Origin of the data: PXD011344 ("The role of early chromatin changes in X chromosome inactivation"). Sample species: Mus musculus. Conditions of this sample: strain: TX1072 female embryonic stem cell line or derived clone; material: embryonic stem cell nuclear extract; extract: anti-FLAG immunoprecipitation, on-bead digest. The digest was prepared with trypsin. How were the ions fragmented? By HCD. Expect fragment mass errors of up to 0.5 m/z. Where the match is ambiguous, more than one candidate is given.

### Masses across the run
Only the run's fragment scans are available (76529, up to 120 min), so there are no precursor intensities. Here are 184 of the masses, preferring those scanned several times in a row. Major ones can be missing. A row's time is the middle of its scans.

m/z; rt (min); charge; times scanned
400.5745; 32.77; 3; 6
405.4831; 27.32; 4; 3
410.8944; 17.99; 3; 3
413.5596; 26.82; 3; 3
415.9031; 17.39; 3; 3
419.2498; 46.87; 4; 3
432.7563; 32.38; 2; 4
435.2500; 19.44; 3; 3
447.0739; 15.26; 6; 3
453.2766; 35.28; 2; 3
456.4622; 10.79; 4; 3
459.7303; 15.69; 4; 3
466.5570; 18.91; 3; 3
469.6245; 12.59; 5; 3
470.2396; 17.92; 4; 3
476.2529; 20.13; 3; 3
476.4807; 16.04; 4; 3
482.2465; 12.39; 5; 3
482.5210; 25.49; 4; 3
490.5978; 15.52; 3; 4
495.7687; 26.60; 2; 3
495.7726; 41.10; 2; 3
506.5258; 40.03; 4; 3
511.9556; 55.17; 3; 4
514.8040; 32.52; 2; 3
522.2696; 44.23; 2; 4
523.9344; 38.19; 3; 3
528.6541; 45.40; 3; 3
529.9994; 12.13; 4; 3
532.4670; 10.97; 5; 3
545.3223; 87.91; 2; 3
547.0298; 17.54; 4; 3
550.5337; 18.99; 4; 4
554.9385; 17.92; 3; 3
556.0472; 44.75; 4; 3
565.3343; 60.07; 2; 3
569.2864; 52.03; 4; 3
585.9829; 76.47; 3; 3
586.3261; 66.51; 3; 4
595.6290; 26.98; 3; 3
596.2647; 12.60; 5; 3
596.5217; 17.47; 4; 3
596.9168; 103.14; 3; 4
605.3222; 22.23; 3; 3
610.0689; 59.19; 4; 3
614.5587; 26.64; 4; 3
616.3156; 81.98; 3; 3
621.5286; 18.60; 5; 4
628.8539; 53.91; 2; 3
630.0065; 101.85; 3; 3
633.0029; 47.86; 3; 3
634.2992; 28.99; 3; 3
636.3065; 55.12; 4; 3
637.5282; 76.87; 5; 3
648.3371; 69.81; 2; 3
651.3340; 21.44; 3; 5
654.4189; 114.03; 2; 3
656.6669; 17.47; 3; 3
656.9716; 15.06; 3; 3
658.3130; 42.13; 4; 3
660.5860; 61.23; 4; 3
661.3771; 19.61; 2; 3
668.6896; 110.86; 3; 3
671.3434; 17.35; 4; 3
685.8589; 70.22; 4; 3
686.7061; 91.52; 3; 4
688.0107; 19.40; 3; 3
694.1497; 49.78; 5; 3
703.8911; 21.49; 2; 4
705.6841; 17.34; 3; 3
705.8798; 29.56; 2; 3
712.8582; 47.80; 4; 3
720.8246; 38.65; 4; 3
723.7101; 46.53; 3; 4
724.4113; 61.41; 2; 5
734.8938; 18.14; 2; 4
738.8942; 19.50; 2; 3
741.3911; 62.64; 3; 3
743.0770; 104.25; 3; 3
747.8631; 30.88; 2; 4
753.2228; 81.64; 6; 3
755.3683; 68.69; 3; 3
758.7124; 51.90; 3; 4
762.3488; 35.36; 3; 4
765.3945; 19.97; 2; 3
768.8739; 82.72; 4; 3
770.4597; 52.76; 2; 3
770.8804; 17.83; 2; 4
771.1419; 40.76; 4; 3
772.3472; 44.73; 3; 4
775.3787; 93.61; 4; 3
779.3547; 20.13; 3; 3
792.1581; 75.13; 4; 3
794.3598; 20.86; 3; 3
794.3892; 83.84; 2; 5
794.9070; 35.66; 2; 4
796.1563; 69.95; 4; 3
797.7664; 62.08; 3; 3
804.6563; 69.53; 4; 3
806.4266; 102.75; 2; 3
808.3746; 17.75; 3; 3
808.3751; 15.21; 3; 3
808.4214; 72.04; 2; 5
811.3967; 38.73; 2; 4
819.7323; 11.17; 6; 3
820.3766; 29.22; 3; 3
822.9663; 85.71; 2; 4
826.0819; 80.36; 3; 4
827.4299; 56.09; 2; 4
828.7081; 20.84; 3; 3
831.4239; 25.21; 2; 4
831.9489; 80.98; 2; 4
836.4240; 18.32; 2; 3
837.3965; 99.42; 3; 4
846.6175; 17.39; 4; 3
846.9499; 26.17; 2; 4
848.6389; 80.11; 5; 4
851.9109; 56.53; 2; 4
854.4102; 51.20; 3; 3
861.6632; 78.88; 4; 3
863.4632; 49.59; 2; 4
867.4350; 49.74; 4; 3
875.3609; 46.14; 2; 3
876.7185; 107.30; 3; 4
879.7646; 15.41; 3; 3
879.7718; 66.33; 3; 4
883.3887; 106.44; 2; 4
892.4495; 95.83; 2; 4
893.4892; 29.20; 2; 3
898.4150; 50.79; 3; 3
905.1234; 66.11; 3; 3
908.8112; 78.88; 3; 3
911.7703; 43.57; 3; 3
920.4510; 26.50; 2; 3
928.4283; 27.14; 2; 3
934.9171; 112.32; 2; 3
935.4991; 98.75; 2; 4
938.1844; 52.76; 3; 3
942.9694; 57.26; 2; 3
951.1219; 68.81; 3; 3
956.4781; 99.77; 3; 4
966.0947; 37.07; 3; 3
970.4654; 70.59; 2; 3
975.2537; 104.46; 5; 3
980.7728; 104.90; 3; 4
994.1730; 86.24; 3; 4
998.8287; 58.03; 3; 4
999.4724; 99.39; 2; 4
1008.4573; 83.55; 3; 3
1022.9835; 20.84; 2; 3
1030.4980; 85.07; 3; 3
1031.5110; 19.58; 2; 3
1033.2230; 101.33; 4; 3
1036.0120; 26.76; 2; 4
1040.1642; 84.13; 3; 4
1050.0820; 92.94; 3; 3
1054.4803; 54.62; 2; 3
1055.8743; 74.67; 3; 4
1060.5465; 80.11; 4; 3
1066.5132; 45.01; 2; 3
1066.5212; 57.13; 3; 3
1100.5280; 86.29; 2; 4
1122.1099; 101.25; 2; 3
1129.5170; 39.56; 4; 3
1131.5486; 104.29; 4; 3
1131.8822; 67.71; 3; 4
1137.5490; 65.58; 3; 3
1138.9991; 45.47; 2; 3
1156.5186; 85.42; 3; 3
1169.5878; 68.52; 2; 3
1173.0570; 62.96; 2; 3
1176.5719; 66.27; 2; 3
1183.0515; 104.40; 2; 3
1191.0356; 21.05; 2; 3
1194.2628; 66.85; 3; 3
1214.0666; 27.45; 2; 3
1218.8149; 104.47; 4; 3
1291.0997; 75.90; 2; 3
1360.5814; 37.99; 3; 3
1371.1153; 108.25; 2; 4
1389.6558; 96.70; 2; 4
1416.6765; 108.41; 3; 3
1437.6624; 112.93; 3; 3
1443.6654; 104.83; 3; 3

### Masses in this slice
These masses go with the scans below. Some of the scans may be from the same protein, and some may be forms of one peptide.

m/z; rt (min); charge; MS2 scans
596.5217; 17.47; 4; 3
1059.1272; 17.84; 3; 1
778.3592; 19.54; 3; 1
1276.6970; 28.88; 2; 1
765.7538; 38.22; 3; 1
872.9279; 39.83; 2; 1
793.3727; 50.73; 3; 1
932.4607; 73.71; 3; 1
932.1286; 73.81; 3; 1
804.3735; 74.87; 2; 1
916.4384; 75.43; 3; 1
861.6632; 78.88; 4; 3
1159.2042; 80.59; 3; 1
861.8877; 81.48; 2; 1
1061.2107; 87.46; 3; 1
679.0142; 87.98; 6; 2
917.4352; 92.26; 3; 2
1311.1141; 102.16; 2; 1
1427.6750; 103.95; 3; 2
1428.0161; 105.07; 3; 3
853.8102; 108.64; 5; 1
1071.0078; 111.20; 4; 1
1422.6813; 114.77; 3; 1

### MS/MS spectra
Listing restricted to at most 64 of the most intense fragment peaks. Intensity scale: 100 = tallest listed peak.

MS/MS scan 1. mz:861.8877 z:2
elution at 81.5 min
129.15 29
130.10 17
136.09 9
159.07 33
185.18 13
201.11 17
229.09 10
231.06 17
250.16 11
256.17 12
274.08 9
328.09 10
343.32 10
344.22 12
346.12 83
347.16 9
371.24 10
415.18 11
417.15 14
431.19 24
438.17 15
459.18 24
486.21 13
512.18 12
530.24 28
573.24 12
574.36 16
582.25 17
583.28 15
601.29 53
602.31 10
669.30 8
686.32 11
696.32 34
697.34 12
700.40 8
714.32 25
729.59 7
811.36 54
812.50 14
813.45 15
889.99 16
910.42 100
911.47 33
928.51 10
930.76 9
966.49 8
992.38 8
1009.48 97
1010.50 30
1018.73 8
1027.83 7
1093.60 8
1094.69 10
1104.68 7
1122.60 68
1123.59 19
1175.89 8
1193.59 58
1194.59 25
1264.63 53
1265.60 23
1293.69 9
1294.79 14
Peptide: DDDIAALVVDNGSGMCK (very strong)
Fragment matches: {"129.15": "y1-H2O", "231.06": "b2", "250.16": "y2", "328.09": "b3-H2O", "346.12": "b3", "431.19": "a4", "438.17": "y4", "459.18": "b4", "512.18": "b5-H2O", "530.24": "b5", "573.24": "a6", "582.25": "y6", "601.29": "b6", "602.31": "b6 isotope", "686.32": "a7", "696.32": "y7", "697.34": "y7 isotope", "714.32": "b7", "811.36": "y8", "812.50": "y8 isotope", "813.45": "b8", "910.42": "y9", "911.47": "y9 isotope", "1009.48": "y10", "1010.50": "y10 isotope", "1104.68": "y11-H2O", "1122.60": "y11", "1193.59": "y12", "1194.59": "y12 isotope", "1264.63": "y13", "1265.60": "y13 isotope"}

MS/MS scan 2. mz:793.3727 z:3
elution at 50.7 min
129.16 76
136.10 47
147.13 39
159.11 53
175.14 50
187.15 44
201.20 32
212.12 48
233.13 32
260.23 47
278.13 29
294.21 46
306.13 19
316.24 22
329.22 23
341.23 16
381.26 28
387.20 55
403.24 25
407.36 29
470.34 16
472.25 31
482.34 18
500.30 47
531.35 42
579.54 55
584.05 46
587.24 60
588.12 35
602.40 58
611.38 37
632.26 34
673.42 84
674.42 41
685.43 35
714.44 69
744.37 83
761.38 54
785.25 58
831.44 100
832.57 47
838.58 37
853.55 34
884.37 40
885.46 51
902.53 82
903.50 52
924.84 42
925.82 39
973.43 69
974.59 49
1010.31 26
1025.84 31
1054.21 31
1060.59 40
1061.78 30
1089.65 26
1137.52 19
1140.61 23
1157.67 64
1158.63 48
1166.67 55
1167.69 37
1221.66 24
Peptide: SVCPGTSGFSSPNPSAASAAAQEVR (very strong)
Fragment matches: {"159.11": "a2", "175.14": "y1", "187.15": "b2", "387.20": "b4", "403.24": "y3", "531.35": "y4", "579.54": "y12++", "602.40": "y5", "611.38": "b13++", "632.26": "b7", "673.42": "y6", "674.42": "y6 isotope", "744.37": "y7", "831.44": "y8", "832.57": "y8 isotope", "853.55": "b19++", "902.53": "y9", "903.50": "y9 isotope", "924.84": "b21++", "973.43": "y10", "974.59": "y10 isotope", "1010.31": "b11", "1060.59": "y11", "1061.78": "y11 isotope", "1137.52": "y24-NH3++ or y24-H2O++", "1140.61": "y12-NH3", "1157.67": "y12", "1158.63": "y12 isotope", "1221.66": "b13"}

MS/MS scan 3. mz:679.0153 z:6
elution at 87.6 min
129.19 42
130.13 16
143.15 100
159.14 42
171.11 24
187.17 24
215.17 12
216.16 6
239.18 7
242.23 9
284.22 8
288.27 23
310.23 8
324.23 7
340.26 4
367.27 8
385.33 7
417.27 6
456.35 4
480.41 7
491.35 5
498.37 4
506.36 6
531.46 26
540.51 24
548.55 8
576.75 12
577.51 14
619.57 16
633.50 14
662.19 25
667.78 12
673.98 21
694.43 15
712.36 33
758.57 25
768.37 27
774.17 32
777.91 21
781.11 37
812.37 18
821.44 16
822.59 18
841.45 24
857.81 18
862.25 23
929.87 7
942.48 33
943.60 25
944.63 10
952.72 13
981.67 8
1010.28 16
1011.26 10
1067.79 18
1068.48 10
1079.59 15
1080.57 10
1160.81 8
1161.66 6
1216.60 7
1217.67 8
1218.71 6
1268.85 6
Peptide: GILTLKYPIEHGIVTNWDDMEKIWHHTFYNELR (very strong)
Fragment matches: {"143.15": "a2", "159.14": "immonium W", "171.11": "b2", "284.22": "b3", "288.27": "y2", "367.27": "b4-H2O", "385.33": "b4", "417.27": "y3", "480.41": "b5-H2O", "498.37": "b5", "531.46": "y4", "540.51": "y8++", "633.50": "b11++", "662.19": "b12++", "694.43": "y5", "712.36": "y16+++", "758.57": "y11++", "774.17": "y17+++", "812.37": "y18+++", "822.59": "y12++", "841.45": "y6", "942.48": "y7", "943.60": "y7 isotope", "952.72": "y14++", "981.67": "b9-H2O", "1010.28": "y15++", "1067.79": "y16++", "1079.59": "y8", "1080.57": "y8 isotope", "1160.81": "y17++", "1216.60": "y9", "1217.67": "y18++", "1268.85": "b22-H2O++"}

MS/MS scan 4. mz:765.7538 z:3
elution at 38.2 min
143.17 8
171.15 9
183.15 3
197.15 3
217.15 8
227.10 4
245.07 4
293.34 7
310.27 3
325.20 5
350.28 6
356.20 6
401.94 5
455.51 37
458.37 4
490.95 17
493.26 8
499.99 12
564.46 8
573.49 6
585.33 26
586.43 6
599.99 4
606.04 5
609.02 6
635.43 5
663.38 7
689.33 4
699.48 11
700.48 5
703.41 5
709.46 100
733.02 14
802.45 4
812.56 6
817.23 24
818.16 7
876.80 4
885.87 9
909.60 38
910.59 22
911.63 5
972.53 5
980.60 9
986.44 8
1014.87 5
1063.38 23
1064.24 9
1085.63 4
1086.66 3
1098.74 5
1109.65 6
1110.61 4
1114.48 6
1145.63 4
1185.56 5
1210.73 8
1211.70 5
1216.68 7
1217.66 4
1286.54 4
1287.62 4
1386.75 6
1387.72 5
Peptide: VAPEEHPVLLTEAPLNPKANR (very strong)
Fragment matches: {"143.17": "a2", "171.15": "b2", "293.34": "y5++", "350.28": "y6++", "455.51": "y8++", "490.95": "y9++", "585.33": "y5", "586.43": "y5 isotope", "606.04": "y11++", "663.38": "b6", "699.48": "y6", "700.48": "y6 isotope", "709.46": "y19+++", "733.02": "y20+++", "812.56": "y7", "817.23": "y15++", "885.87": "y16++", "909.60": "y8", "910.59": "y8 isotope", "972.53": "b9", "980.60": "y9", "1063.38": "y19++", "1085.63": "b10", "1098.74": "y20++", "1109.65": "y10", "1110.61": "y10 isotope", "1210.73": "y11", "1211.70": "y11 isotope", "1386.75": "b13", "1387.72": "b13 isotope"}

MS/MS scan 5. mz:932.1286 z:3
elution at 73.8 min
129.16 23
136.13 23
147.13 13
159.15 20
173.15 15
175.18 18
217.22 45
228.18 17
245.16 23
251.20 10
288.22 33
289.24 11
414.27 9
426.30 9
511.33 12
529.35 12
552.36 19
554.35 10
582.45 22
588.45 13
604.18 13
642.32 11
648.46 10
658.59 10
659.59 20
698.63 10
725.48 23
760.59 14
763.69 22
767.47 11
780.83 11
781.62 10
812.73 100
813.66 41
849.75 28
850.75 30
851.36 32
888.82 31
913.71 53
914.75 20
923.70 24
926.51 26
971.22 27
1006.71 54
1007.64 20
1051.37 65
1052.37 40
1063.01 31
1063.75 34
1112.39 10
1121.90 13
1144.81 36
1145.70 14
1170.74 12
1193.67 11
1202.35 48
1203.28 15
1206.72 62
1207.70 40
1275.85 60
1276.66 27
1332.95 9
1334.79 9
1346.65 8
Peptide: MLFDYLADKHGFRQEYLDTLYR (very strong)
Fragment matches: {"136.13": "immonium Y", "175.18": "y1", "217.22": "a2", "245.16": "b2", "552.36": "y4", "763.69": "y18+++", "780.83": "y12++", "849.75": "y13++", "888.82": "y21+++", "913.71": "y14++", "971.22": "y15++", "1006.71": "y16++", "1063.01": "y17++", "1121.90": "b18++", "1144.81": "y18++", "1202.35": "y19++", "1275.85": "y20++"}

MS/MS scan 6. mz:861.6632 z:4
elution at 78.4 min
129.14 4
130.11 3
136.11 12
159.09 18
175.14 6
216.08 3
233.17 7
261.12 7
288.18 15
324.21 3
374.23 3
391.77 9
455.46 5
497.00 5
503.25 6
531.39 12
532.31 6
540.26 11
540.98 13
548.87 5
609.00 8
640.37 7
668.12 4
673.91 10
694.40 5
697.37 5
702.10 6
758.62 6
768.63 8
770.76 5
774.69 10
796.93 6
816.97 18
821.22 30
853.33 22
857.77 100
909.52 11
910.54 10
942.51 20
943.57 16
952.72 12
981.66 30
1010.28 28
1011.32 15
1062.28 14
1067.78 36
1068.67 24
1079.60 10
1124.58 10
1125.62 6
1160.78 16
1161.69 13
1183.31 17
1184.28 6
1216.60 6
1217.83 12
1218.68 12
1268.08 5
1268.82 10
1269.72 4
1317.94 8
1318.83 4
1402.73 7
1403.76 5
Relative to scan 3, the neutral mass is about 625.42 Da lighter. The peaks in common include scan 3's y8++, y9, y11++, y14++, y15++, y16++, y17++ and y18++.
Peptide: YPIEHGIVTNWDDMEKIWHHTFYNELR (very strong)
Fragment matches: {"136.11": "immonium Y", "159.09": "immonium W", "175.14": "y1", "233.17": "a2", "261.12": "b2", "288.18": "y2", "374.23": "b3", "455.46": "b8++", "503.25": "b4", "531.39": "y4", "540.26": "y8++", "609.00": "y9++", "640.37": "b5", "673.91": "y15+++", "694.40": "y5", "697.37": "b6", "702.10": "y10++", "758.62": "y11++", "770.76": "b13++", "909.52": "b8", "942.51": "y7", "952.72": "y14++", "1010.28": "y15++", "1067.78": "y16++", "1079.60": "y8", "1124.58": "b10", "1125.62": "b10 isotope", "1160.78": "y17++", "1183.31": "b19++", "1216.60": "y9", "1217.83": "y18++", "1268.08": "y19++", "1317.94": "y20++"}

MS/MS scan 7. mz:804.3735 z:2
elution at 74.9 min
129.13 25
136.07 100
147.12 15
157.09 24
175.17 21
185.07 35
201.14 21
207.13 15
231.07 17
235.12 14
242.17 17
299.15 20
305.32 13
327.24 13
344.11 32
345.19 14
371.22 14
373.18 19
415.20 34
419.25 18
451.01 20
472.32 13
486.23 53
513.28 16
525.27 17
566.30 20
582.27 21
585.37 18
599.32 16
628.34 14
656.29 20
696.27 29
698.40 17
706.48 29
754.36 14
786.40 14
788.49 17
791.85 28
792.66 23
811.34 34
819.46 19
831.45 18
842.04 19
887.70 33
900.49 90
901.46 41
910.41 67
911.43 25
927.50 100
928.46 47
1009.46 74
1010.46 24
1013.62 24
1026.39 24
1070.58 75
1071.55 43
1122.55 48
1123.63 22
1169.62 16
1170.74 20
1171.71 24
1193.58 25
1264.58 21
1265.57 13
Against scan 1, this peptide measures about 115.03 Da lighter. Shared peaks include scan 1's y6, y7, y8, y9, y10, y11, y12 and y13. Moved by the same mass: scan 1's b4 to 344.11 (b3 here), b5 to 415.20 (b4 here), b6 to 486.23 (b5 here), b7 to 599.32 (b6 here), b8 to 698.40 (b7 here).
Peptide: DDIAALVVDNGSGMCK (very strong)
Fragment matches: {"129.13": "y1-H2O", "147.12": "y1", "231.07": "b2", "344.11": "b3", "415.20": "b4", "486.23": "b5", "525.27": "y5", "582.27": "y6", "599.32": "b6", "696.27": "y7", "698.40": "b7", "811.34": "y8", "910.41": "y9", "911.43": "y9 isotope", "1009.46": "y10", "1010.46": "y10 isotope", "1026.39": "b10", "1122.55": "y11", "1123.63": "y11 isotope", "1193.58": "y12", "1264.58": "y13", "1265.57": "y13 isotope"}

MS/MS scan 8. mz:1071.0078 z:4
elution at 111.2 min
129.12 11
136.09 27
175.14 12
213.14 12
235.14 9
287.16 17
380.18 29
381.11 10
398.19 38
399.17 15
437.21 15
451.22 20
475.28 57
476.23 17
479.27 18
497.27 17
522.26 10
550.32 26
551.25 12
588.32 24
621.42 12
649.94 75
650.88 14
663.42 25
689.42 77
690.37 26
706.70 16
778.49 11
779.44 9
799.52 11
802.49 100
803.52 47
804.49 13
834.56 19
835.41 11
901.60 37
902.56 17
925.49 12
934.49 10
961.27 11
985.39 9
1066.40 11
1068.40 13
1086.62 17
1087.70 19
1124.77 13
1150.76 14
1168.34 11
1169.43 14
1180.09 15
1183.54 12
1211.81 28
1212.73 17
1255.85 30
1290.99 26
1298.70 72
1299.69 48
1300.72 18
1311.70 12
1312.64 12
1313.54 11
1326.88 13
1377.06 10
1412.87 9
Peptide: LCYVALDFEQEM[Oxidation]ATAASSSSLEKSYELPDGQVITIGNER (very strong)
Fragment matches: {"136.09": "immonium Y", "175.14": "y1", "287.16": "y2-NH3", "380.18": "b3", "381.11": "b3 isotope", "451.22": "y8++ or a4", "475.28": "y4", "476.23": "y4 isotope", "479.27": "b4", "550.32": "b5", "551.25": "b5 isotope", "588.32": "y5", "649.94": "y12++", "663.42": "b6", "689.42": "y6", "690.37": "y6 isotope", "778.49": "b7", "802.49": "y7", "803.52": "y7 isotope", "901.60": "y8", "902.56": "y8 isotope", "925.49": "b8", "1086.62": "y10", "1124.77": "y20++", "1168.34": "y21++", "1211.81": "y22++", "1290.99": "y24++", "1298.70": "y12", "1299.69": "y12 isotope", "1311.70": "b11", "1312.64": "b11 isotope", "1377.06": "y26++"}

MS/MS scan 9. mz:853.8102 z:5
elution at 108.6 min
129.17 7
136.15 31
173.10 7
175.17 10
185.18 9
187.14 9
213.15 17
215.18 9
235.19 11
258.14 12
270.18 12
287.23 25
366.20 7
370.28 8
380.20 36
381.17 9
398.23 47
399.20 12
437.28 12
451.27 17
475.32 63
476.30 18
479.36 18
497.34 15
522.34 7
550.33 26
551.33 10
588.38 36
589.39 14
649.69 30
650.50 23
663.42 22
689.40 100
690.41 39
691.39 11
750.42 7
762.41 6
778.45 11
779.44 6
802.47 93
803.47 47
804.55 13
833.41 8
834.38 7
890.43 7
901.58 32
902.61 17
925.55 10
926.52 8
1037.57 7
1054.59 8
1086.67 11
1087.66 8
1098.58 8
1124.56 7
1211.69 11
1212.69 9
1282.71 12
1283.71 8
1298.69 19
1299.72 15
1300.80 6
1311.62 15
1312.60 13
Against scan 8, this peptide measures about 15.99 Da lighter. Recurring here: scan 8's y5, y6, y7, y8, y10, y12, y20++ and y22++.
Peptide: LCYVALDFEQEMATAASSSSLEKSYELPDGQVITIGNER (very strong)
Fragment matches: {"136.15": "immonium Y", "175.17": "y1", "287.23": "y2-NH3", "380.20": "b3", "381.17": "b3 isotope", "451.27": "a4 or y8++", "475.32": "y4", "476.30": "y4 isotope", "479.36": "b4", "522.34": "a5", "550.33": "b5", "551.33": "b5 isotope", "588.38": "y5", "589.39": "y5 isotope", "663.42": "b6", "689.40": "y6", "690.41": "y6 isotope", "778.45": "b7", "779.44": "b7 isotope", "802.47": "y7", "803.47": "y7 isotope", "901.58": "y8", "902.61": "y8 isotope", "925.55": "b8", "1037.57": "b9-NH3", "1054.59": "b9", "1086.67": "y10", "1087.66": "y10 isotope", "1124.56": "y20++", "1211.69": "y22++", "1298.69": "y12", "1299.72": "y12 isotope", "1311.62": "b11", "1312.60": "b11 isotope"}

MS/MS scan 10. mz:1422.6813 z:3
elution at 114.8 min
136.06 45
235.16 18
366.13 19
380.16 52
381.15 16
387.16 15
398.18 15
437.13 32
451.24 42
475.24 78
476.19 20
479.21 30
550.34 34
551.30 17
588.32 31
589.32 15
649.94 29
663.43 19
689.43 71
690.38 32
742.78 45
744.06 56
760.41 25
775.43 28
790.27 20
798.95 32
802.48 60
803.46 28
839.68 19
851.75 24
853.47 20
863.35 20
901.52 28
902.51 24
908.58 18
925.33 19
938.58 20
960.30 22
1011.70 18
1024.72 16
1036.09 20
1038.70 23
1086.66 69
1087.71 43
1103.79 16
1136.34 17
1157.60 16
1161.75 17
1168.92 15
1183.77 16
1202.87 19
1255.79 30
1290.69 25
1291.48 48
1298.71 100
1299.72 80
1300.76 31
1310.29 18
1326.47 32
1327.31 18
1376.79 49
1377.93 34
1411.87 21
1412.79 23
Peptide: LCYVALDFEQEMATAASSSSLEKSYELPDGQVITIGNER at M+1 (moderate); else LCYVALDFEQ[Deamidated]EMATAASSSSLEKSYELPDGQVITIGNER (very weak)
Fragment matches, assuming the first: {"136.06": "immonium Y", "380.16": "b3", "381.15": "b3 isotope", "451.24": "y8++ or a4", "475.24": "y4", "476.19": "y4 isotope", "479.21": "b4", "550.34": "b5", "588.32": "y5", "589.32": "y5 isotope", "649.94": "y12++", "663.43": "b6", "689.43": "y6", "690.38": "y6 isotope", "760.41": "b7-H2O", "802.48": "y7", "803.46": "y7 isotope", "901.52": "y8", "960.30": "y17++", "1024.72": "y18++", "1086.66": "y10", "1087.71": "y10 isotope", "1202.87": "y22-H2O++", "1290.69": "y24++", "1298.71": "y12", "1299.72": "y12 isotope", "1326.47": "y25++", "1376.79": "y26++", "1411.87": "y13"}

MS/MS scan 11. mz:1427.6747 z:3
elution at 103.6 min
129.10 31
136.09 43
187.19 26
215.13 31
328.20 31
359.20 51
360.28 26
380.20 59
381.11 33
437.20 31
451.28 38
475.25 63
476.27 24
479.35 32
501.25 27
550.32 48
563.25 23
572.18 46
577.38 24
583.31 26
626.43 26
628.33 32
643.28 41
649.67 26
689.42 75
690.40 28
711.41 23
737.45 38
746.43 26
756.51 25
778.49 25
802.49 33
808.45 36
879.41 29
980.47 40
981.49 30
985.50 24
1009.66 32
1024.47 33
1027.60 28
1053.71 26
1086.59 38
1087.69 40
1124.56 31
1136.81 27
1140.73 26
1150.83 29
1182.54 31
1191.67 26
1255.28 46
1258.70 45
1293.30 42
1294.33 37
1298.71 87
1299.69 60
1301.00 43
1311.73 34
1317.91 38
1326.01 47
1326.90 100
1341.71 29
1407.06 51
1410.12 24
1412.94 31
Peptide: LCYVALDFEQEM[Oxidation]ATAASSSSLEKSYELPDGQVITIGNER (weak)
Fragment matches: {"136.09": "immonium Y", "380.20": "b3", "451.28": "y8++ or a4", "475.25": "y4", "476.27": "y4 isotope", "479.35": "b4", "550.32": "b5", "689.42": "y6", "690.40": "y6 isotope", "778.49": "b7", "802.49": "y7", "808.45": "y22+++", "1086.59": "y10", "1124.56": "y20++", "1182.54": "b10", "1255.28": "y23++", "1298.71": "y12", "1299.69": "y12 isotope", "1311.73": "b11", "1326.01": "y25++"}

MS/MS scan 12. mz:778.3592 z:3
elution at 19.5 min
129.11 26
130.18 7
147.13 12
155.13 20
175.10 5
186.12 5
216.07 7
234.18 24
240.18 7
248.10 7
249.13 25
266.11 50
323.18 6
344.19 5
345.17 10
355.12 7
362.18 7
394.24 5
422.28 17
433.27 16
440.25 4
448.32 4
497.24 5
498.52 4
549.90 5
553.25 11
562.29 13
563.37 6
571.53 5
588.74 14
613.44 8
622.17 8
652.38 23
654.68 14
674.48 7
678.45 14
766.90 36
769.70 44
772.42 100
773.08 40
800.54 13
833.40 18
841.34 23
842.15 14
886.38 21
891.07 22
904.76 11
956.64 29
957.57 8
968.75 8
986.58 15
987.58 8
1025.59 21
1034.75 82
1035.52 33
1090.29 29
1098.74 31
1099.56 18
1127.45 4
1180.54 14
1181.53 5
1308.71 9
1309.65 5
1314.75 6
Peptide: HQGVMVGMGQKD[Dehydrated]SYVGDEAQSK (weak); else HQGVMVGMGQKDS[Dehydrated]YVGDEAQSK (very weak)
Same sequence; the site is what is uncertain.
Fragment matches, assuming the first: {"129.11": "y1-H2O", "147.13": "y1", "216.07": "y2-H2O", "234.18": "y2", "248.10": "b2-H2O", "249.13": "b2-NH3", "266.11": "b2", "323.18": "b3", "344.19": "y3-H2O", "345.17": "y3-NH3", "355.12": "b7++", "362.18": "y3", "394.24": "a4", "422.28": "b4", "433.27": "y4", "553.25": "b5", "562.29": "y5", "563.37": "y5 isotope", "652.38": "b6", "654.68": "y12++", "772.42": "prec-H2O+++", "800.54": "b15++", "833.40": "y8", "841.34": "y16++", "886.38": "b17++", "891.07": "y17++", "956.64": "y18++", "986.58": "b19++", "1025.59": "b10", "1034.75": "y20++", "1098.74": "y21++", "1180.54": "y11", "1181.53": "y11 isotope", "1308.71": "y12", "1309.65": "y12 isotope"}

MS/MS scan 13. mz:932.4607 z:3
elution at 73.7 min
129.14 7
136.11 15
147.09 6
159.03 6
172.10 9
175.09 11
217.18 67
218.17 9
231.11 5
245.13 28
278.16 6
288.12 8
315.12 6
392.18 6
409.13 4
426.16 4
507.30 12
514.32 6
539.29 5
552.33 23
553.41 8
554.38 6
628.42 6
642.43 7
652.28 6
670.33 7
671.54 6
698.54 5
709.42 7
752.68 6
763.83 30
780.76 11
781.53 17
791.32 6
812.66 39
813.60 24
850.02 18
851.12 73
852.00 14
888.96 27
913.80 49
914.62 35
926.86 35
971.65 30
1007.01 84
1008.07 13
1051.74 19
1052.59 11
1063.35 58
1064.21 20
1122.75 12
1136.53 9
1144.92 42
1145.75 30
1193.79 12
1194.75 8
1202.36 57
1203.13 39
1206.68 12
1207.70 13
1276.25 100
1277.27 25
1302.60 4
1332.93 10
Compared with scan 5, the neutral mass is about 1.00 Da heavier. Shared peaks include scan 5's y15++, y16++, y17++, y18++, y18+++, y19++, y20++ and y21+++.
Peptide: MLFDYLADKHGFRQ[Deamidated]EYLDTLYR (moderate)
Fragment matches: {"136.11": "immonium Y", "175.09": "y1", "217.18": "a2", "245.13": "b2", "392.18": "b3", "507.30": "b4", "552.33": "y4", "553.41": "y4 isotope", "652.28": "b5-H2O", "670.33": "b5", "709.42": "y17+++", "752.68": "y11++", "763.83": "y18+++", "781.53": "y12++", "850.02": "y13++", "851.12": "y20+++", "888.96": "y21+++", "913.80": "y14++", "971.65": "y15++", "1007.01": "y16++", "1063.35": "y17++", "1122.75": "b18++", "1136.53": "y18-NH3++ or y18-H2O++", "1144.92": "y18++", "1193.79": "y19-H2O++", "1202.36": "y19++", "1206.68": "a10", "1276.25": "y20++", "1332.93": "y21++"}

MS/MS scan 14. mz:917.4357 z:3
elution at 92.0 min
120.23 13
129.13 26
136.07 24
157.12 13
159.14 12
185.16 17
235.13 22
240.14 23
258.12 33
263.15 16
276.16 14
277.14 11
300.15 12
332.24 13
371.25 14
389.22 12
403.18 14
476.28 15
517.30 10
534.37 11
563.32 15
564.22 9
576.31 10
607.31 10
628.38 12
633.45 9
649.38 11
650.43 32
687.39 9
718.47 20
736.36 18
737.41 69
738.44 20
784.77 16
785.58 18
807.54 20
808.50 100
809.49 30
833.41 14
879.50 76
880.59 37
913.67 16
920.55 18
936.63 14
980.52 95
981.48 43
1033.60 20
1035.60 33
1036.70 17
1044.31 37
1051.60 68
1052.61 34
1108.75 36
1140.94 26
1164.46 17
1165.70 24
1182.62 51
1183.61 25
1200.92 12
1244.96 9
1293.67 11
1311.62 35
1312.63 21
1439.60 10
Peptide: EKLCYVALDFEQEMATAASSSSLEK (very strong)
Fragment matches: {"120.23": "immonium F", "129.13": "y1-H2O", "136.07": "immonium Y", "240.14": "b2-H2O", "258.12": "b2", "276.16": "y2", "371.25": "b3", "389.22": "y3", "476.28": "y4", "563.32": "y5", "633.45": "y6-NH3", "650.43": "y6", "718.47": "b6-H2O", "736.36": "b6", "737.41": "y7", "738.44": "y7 isotope", "784.77": "y15++ or b13++", "807.54": "b7", "808.50": "y8", "809.49": "y8 isotope", "879.50": "y9", "880.59": "y9 isotope", "920.55": "b8", "936.63": "b16++", "980.52": "y10", "981.48": "y10 isotope", "1033.60": "y11-H2O", "1035.60": "b9", "1036.70": "b9 isotope", "1051.60": "y11", "1052.61": "y11 isotope", "1182.62": "y12 or b10", "1311.62": "y13 or b11", "1439.60": "y14 or b12"}

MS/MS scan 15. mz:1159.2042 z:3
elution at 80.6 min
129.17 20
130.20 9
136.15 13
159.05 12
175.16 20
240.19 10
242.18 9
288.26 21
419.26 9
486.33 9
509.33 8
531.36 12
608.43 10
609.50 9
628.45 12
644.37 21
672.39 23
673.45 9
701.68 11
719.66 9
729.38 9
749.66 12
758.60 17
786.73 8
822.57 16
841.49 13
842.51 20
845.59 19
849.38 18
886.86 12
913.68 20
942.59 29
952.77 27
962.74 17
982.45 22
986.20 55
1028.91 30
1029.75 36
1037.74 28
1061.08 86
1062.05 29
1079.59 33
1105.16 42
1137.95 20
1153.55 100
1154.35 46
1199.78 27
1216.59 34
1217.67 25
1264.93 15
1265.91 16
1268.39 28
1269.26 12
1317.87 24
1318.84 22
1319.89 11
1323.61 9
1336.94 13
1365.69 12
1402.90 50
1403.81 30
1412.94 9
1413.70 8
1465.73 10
Peptide: not identified

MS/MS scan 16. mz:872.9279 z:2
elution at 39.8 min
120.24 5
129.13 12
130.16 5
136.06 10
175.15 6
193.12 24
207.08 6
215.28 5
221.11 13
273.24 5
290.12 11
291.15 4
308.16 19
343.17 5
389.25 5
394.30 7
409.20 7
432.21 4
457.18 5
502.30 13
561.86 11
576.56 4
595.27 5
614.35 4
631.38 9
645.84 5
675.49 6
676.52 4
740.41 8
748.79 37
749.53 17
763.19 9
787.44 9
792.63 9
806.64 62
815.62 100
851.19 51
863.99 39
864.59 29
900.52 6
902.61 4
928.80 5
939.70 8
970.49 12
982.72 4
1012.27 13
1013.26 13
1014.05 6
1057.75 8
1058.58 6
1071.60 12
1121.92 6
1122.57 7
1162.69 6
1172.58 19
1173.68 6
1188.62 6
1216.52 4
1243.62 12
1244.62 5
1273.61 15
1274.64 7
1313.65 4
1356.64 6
Peptide: GYSFTTTAEREIVRD (very strong)
Fragment matches: {"136.06": "immonium Y", "193.12": "a2", "221.11": "b2", "290.12": "y2 or b3-H2O", "308.16": "b3", "389.25": "y3", "502.30": "y4", "595.27": "y10++", "614.35": "y5-NH3", "631.38": "y5", "645.84": "y11++", "740.41": "b7-H2O", "763.19": "y13++", "787.44": "y6", "806.64": "b14++", "863.99": "prec-H2O++", "970.49": "y8-NH3", "1071.60": "y9-NH3", "1172.58": "y10-NH3", "1173.68": "y10-NH3 isotope", "1243.62": "b11", "1244.62": "b11 isotope", "1273.61": "y11-NH3", "1274.64": "y11-NH3 isotope", "1356.64": "b12"}

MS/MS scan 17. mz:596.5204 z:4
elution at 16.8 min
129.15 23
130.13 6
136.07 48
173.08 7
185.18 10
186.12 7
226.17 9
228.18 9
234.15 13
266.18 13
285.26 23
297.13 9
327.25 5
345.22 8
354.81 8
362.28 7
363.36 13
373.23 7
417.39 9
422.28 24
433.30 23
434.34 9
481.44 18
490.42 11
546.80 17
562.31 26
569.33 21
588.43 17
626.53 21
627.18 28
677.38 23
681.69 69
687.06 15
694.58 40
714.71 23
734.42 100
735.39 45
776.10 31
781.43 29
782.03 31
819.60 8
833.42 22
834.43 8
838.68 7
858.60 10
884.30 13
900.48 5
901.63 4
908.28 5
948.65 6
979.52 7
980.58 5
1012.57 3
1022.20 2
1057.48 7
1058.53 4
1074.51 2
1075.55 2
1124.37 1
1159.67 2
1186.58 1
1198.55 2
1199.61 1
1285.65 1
Peptide: HQGVMVGM[Dioxidation]GQKDSYVGDEAQSK (weak); else HQGVM[Dioxidation]VGMGQKDSYVGDEAQSK (very weak)
Same sequence; the site is what is uncertain.
Fragment matches, assuming the first: {"129.15": "y1-H2O", "136.07": "immonium Y", "234.15": "y2", "266.18": "b2", "345.22": "y3-NH3", "362.28": "y3", "417.39": "y8++", "422.28": "b4", "433.30": "y4", "434.34": "y4 isotope", "562.31": "y5", "677.38": "y6", "694.58": "b13++", "734.42": "y7", "735.39": "y7 isotope", "776.10": "b14++", "833.42": "y8", "834.43": "y8 isotope", "979.52": "y9-NH3", "980.58": "y9-NH3 isotope", "1022.20": "y19-H2O++", "1057.48": "b10", "1058.53": "b10 isotope", "1075.55": "b20++", "1198.55": "y11", "1199.61": "y11 isotope"}

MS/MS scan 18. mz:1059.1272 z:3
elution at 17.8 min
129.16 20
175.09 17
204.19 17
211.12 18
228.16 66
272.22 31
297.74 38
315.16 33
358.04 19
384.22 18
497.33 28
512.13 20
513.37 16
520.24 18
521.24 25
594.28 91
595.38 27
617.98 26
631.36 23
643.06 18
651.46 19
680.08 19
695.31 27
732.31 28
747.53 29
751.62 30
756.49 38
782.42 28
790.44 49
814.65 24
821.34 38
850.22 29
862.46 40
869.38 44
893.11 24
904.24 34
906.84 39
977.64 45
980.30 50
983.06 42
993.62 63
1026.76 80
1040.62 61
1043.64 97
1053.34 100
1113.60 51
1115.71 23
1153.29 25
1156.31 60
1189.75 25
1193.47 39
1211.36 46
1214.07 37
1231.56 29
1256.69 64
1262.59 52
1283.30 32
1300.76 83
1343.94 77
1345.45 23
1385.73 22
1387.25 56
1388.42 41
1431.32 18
Peptide: LNSSSSSSNSSNEREDFDSTSSSSTPPQPR at M+1 (weak); else LNSSSSSSN[Deamidated]SSNEREDFDSTSSSSTPPQPR (very weak); else LNSSSSSSNSSN[Deamidated]EREDFDSTSSSSTPPQPR (very weak)
Fragment matches, assuming the first: {"175.09": "y1", "211.12": "b2-NH3", "228.16": "b2", "272.22": "y2", "297.74": "y5++", "315.16": "b3", "384.22": "b4-H2O", "497.33": "y4", "594.28": "y5", "595.38": "y5 isotope", "695.31": "y6", "732.31": "b8-H2O", "747.53": "y14++", "782.42": "y7", "869.38": "y8 or y16++", "1043.64": "y10", "1153.29": "b22++", "1156.31": "y21++", "1231.56": "y12", "1256.69": "y23++", "1343.94": "y25++", "1387.25": "y26++"}

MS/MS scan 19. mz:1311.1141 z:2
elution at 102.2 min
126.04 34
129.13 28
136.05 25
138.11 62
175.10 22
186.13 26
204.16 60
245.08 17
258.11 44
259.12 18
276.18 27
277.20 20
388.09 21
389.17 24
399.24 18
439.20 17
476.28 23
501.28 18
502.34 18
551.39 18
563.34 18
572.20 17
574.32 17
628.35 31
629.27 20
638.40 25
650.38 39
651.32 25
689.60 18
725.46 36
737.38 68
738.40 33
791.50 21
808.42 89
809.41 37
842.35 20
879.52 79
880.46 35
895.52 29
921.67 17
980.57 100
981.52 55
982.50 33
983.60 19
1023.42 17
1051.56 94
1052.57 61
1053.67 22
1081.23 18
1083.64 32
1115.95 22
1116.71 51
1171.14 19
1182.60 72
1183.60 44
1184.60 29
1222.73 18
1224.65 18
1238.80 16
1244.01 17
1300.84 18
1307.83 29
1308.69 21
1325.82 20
Compared with scan 14, the neutral mass is about 129.07 Da lighter. Recurring here: scan 14's y4, y5, y6, y7, y8, y9, y10 and y11. Moved by the same mass: scan 14's b8 to 791.50 (b7 here).
Peptide: KLCYVALDFEQEMATAASSSSLEK (strong)
Fragment matches: {"129.13": "y1-H2O", "136.05": "immonium Y", "276.18": "y2", "389.17": "y3", "476.28": "y4", "563.34": "y5", "650.38": "y6", "737.38": "y7", "738.40": "y7 isotope", "791.50": "b7", "808.42": "y8", "809.41": "y8 isotope", "879.52": "y9", "880.46": "y9 isotope", "980.57": "y10", "981.52": "y10 isotope", "1051.56": "y11", "1052.57": "y11 isotope", "1182.60": "y12 or b10"}

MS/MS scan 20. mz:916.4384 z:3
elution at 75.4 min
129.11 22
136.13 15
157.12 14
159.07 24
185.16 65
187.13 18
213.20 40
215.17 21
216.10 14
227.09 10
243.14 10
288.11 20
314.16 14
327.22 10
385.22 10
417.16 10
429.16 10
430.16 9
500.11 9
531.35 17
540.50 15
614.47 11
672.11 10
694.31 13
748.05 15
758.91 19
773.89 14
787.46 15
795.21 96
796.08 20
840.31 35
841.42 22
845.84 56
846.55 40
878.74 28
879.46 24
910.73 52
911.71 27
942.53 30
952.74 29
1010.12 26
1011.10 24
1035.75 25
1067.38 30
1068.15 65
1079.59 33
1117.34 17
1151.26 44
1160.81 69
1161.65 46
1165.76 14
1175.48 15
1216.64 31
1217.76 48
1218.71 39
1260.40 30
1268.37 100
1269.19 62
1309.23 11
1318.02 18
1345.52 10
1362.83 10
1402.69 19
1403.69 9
Relative to scan 6, this peptide measures about 696.33 Da lighter. Recurring here: that scan's y9, y14++, y15++, y16++, y17++, y18++, y19++ and y20++. Moved by the same mass: that scan's b8 to 213.20 (b2 here).
Peptide: IVTNWDDMEKIWHHTFYNELR (very strong)
Fragment matches: {"136.13": "immonium Y", "157.12": "y1-H2O", "159.07": "immonium W", "185.16": "a2", "213.20": "b2", "288.11": "y2", "314.16": "b3", "417.16": "y3", "531.35": "y4", "540.50": "y8++", "614.47": "b5", "694.31": "y5", "845.84": "y19+++", "910.73": "prec-H2O+++", "942.53": "y7", "952.74": "y14++", "1010.12": "y15++", "1067.38": "y16++", "1079.59": "y8", "1160.81": "y17++", "1216.64": "y9", "1217.76": "y18++", "1268.37": "y19++", "1318.02": "y20++", "1345.52": "b11", "1402.69": "y10", "1403.69": "y10 isotope"}

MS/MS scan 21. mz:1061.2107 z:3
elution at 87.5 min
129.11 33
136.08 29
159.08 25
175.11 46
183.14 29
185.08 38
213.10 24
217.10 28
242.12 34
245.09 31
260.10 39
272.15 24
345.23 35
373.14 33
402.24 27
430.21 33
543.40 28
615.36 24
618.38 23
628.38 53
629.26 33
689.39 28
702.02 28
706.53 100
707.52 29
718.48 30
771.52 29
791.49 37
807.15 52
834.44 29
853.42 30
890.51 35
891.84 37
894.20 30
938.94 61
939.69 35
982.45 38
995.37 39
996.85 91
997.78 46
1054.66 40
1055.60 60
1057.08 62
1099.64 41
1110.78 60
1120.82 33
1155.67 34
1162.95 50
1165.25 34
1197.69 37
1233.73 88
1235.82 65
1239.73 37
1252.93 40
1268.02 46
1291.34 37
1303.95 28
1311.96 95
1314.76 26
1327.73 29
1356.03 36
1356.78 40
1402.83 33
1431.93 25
Peptide: no peptide assigned

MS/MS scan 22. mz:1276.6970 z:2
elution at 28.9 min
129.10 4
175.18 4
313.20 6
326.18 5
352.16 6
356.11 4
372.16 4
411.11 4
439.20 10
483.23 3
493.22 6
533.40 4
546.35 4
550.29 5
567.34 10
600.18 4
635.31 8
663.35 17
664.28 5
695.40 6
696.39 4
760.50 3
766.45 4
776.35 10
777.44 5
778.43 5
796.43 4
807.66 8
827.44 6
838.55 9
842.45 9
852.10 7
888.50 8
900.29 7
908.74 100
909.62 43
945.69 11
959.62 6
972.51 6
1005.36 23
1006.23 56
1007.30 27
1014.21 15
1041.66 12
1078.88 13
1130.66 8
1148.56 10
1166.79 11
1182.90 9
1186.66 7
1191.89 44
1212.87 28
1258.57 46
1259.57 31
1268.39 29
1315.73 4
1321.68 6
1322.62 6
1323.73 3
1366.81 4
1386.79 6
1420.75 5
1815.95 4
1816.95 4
Relative to scan 4, this peptide measures about 257.14 Da heavier. The peaks in common include scan 4's b6, b9 and b13. Shifted by that mass, divided by the ion's charge: that scan's y5 to 842.45 (y7 here), y8 to 1166.79 (y10 here), y10 to 1366.81 (y12 here), y15++ to 945.69 (y17++ here), y16++ to 1014.21 (y18++ here).
Peptide: VAPEEHPVLLTEAPLNPKANREK (very strong)
Fragment matches: {"129.10": "y1-H2O", "546.35": "y4", "635.31": "a6", "663.35": "b6", "664.28": "b6 isotope", "760.50": "b7", "838.55": "y15-H2O++", "842.45": "y7", "945.69": "y17++", "972.51": "b9", "1005.36": "y18-H2O++", "1014.21": "y18++", "1078.88": "y19++", "1148.56": "y10-H2O", "1166.79": "y10", "1182.90": "y21-H2O++", "1186.66": "b11", "1191.89": "y21++", "1315.73": "b12", "1366.81": "y12", "1386.79": "b13"}

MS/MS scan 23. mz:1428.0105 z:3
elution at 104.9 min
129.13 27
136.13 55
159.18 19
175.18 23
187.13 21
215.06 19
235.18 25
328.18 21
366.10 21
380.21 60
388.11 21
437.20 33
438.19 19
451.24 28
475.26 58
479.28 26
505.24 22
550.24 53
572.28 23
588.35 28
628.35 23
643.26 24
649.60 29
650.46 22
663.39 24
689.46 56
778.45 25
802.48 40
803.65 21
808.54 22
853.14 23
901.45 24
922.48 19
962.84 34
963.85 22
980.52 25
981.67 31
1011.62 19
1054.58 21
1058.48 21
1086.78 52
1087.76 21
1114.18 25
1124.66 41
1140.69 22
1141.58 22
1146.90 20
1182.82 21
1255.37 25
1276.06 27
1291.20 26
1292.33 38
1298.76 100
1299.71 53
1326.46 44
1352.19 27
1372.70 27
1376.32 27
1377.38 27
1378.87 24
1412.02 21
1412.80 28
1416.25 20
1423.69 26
Peptide: LCYVALDFEQEM[Oxidation]ATAASSSSLEKSYELPDGQVITIGNER at M+1 (weak); else LCYVALDFEQEM[Oxidation]ATAASSSSLEKSYELPDGQ[Deamidated]VITIGNER (very weak)
The 1 Da shift has two readings: isotope or deamidation.
Fragment matches, assuming the first: {"136.13": "immonium Y", "175.18": "y1", "380.21": "b3", "451.24": "a4 or y8++", "475.26": "y4", "479.28": "b4", "550.24": "b5", "588.35": "y5", "663.39": "b6", "689.46": "y6", "778.45": "b7", "802.48": "y7", "803.65": "y7 isotope", "901.45": "y8", "1011.62": "y9-H2O", "1054.58": "b9", "1086.78": "y10", "1087.76": "y10 isotope", "1124.66": "y20++", "1255.37": "y23++", "1298.76": "y12", "1299.71": "y12 isotope", "1326.46": "y25++"}

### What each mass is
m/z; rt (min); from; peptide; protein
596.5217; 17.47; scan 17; HQGVMVGM[Dioxidation]GQKDSYVGDEAQSK (site uncertain); Actb (or a close relative)
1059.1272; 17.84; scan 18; LNSSSSSSNSSNEREDFDSTSSSSTPPQPR at M+1 (modification uncertain); Cul4b
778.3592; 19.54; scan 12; HQGVMVGMGQKD[Dehydrated]SYVGDEAQSK (uncertain); Actb (or a close relative), if the peptide is right
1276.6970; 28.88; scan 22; VAPEEHPVLLTEAPLNPKANREK; Actb (or a close relative)
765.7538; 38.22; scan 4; VAPEEHPVLLTEAPLNPKANR; Actb (or a close relative)
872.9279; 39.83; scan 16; GYSFTTTAEREIVRD; Actb (or a close relative)
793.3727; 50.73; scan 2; SVCPGTSGFSSPNPSAASAAAQEVR; Cul4b
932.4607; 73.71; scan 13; MLFDYLADKHGFRQ[Deamidated]EYLDTLYR (uncertain); Eif3e, if the peptide is right
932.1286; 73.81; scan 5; MLFDYLADKHGFRQEYLDTLYR; Eif3e
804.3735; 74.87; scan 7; DDIAALVVDNGSGMCK; Actb
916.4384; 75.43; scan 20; IVTNWDDMEKIWHHTFYNELR; Actb (or a close relative)
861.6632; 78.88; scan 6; YPIEHGIVTNWDDMEKIWHHTFYNELR; Actb (or a close relative)
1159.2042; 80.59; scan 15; unknown; -
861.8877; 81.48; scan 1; DDDIAALVVDNGSGMCK; Actb
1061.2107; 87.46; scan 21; unknown; -
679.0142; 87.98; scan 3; GILTLKYPIEHGIVTNWDDMEKIWHHTFYNELR; Actb (or a close relative)
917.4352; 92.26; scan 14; EKLCYVALDFEQEMATAASSSSLEK; Actb (or a close relative)
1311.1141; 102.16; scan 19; KLCYVALDFEQEMATAASSSSLEK; Actb (or a close relative)
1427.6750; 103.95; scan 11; LCYVALDFEQEM[Oxidation]ATAASSSSLEKSYELPDGQVITIGNER (only a guess); Actb (or a close relative), if the peptide is right
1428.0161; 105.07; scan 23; LCYVALDFEQEM[Oxidation]ATAASSSSLEKSYELPDGQVITIGNER at M+1 (only a guess); Actb (or a close relative), if the peptide is right
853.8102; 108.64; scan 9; LCYVALDFEQEMATAASSSSLEKSYELPDGQVITIGNER; Actb (or a close relative)
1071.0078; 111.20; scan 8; LCYVALDFEQEM[Oxidation]ATAASSSSLEKSYELPDGQVITIGNER; Actb (or a close relative)
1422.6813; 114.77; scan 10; LCYVALDFEQEMATAASSSSLEKSYELPDGQVITIGNER at M+1 (uncertain); Actb (or a close relative), if the peptide is right

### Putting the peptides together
- Scans 1, 3, 4, 6, 7, 8, 9, 14, 16, 17, 19, 20 and 22: 12 peptides of Actin, cytoplasmic 1 (Actb, P60710). These scans cover residues 2-18, 40-61, 63-118, 197-211 and 214-254 of its 375 residues. 10 of the peptides could also come from a close relative. Scans 10, 11, 12 and 23 may belong here too.
- Scans 2 and 18: 2 peptides of Cullin-4B (Cul4b, A2A432). These scans cover residues 72-96 and 116-145 of its 970 residues.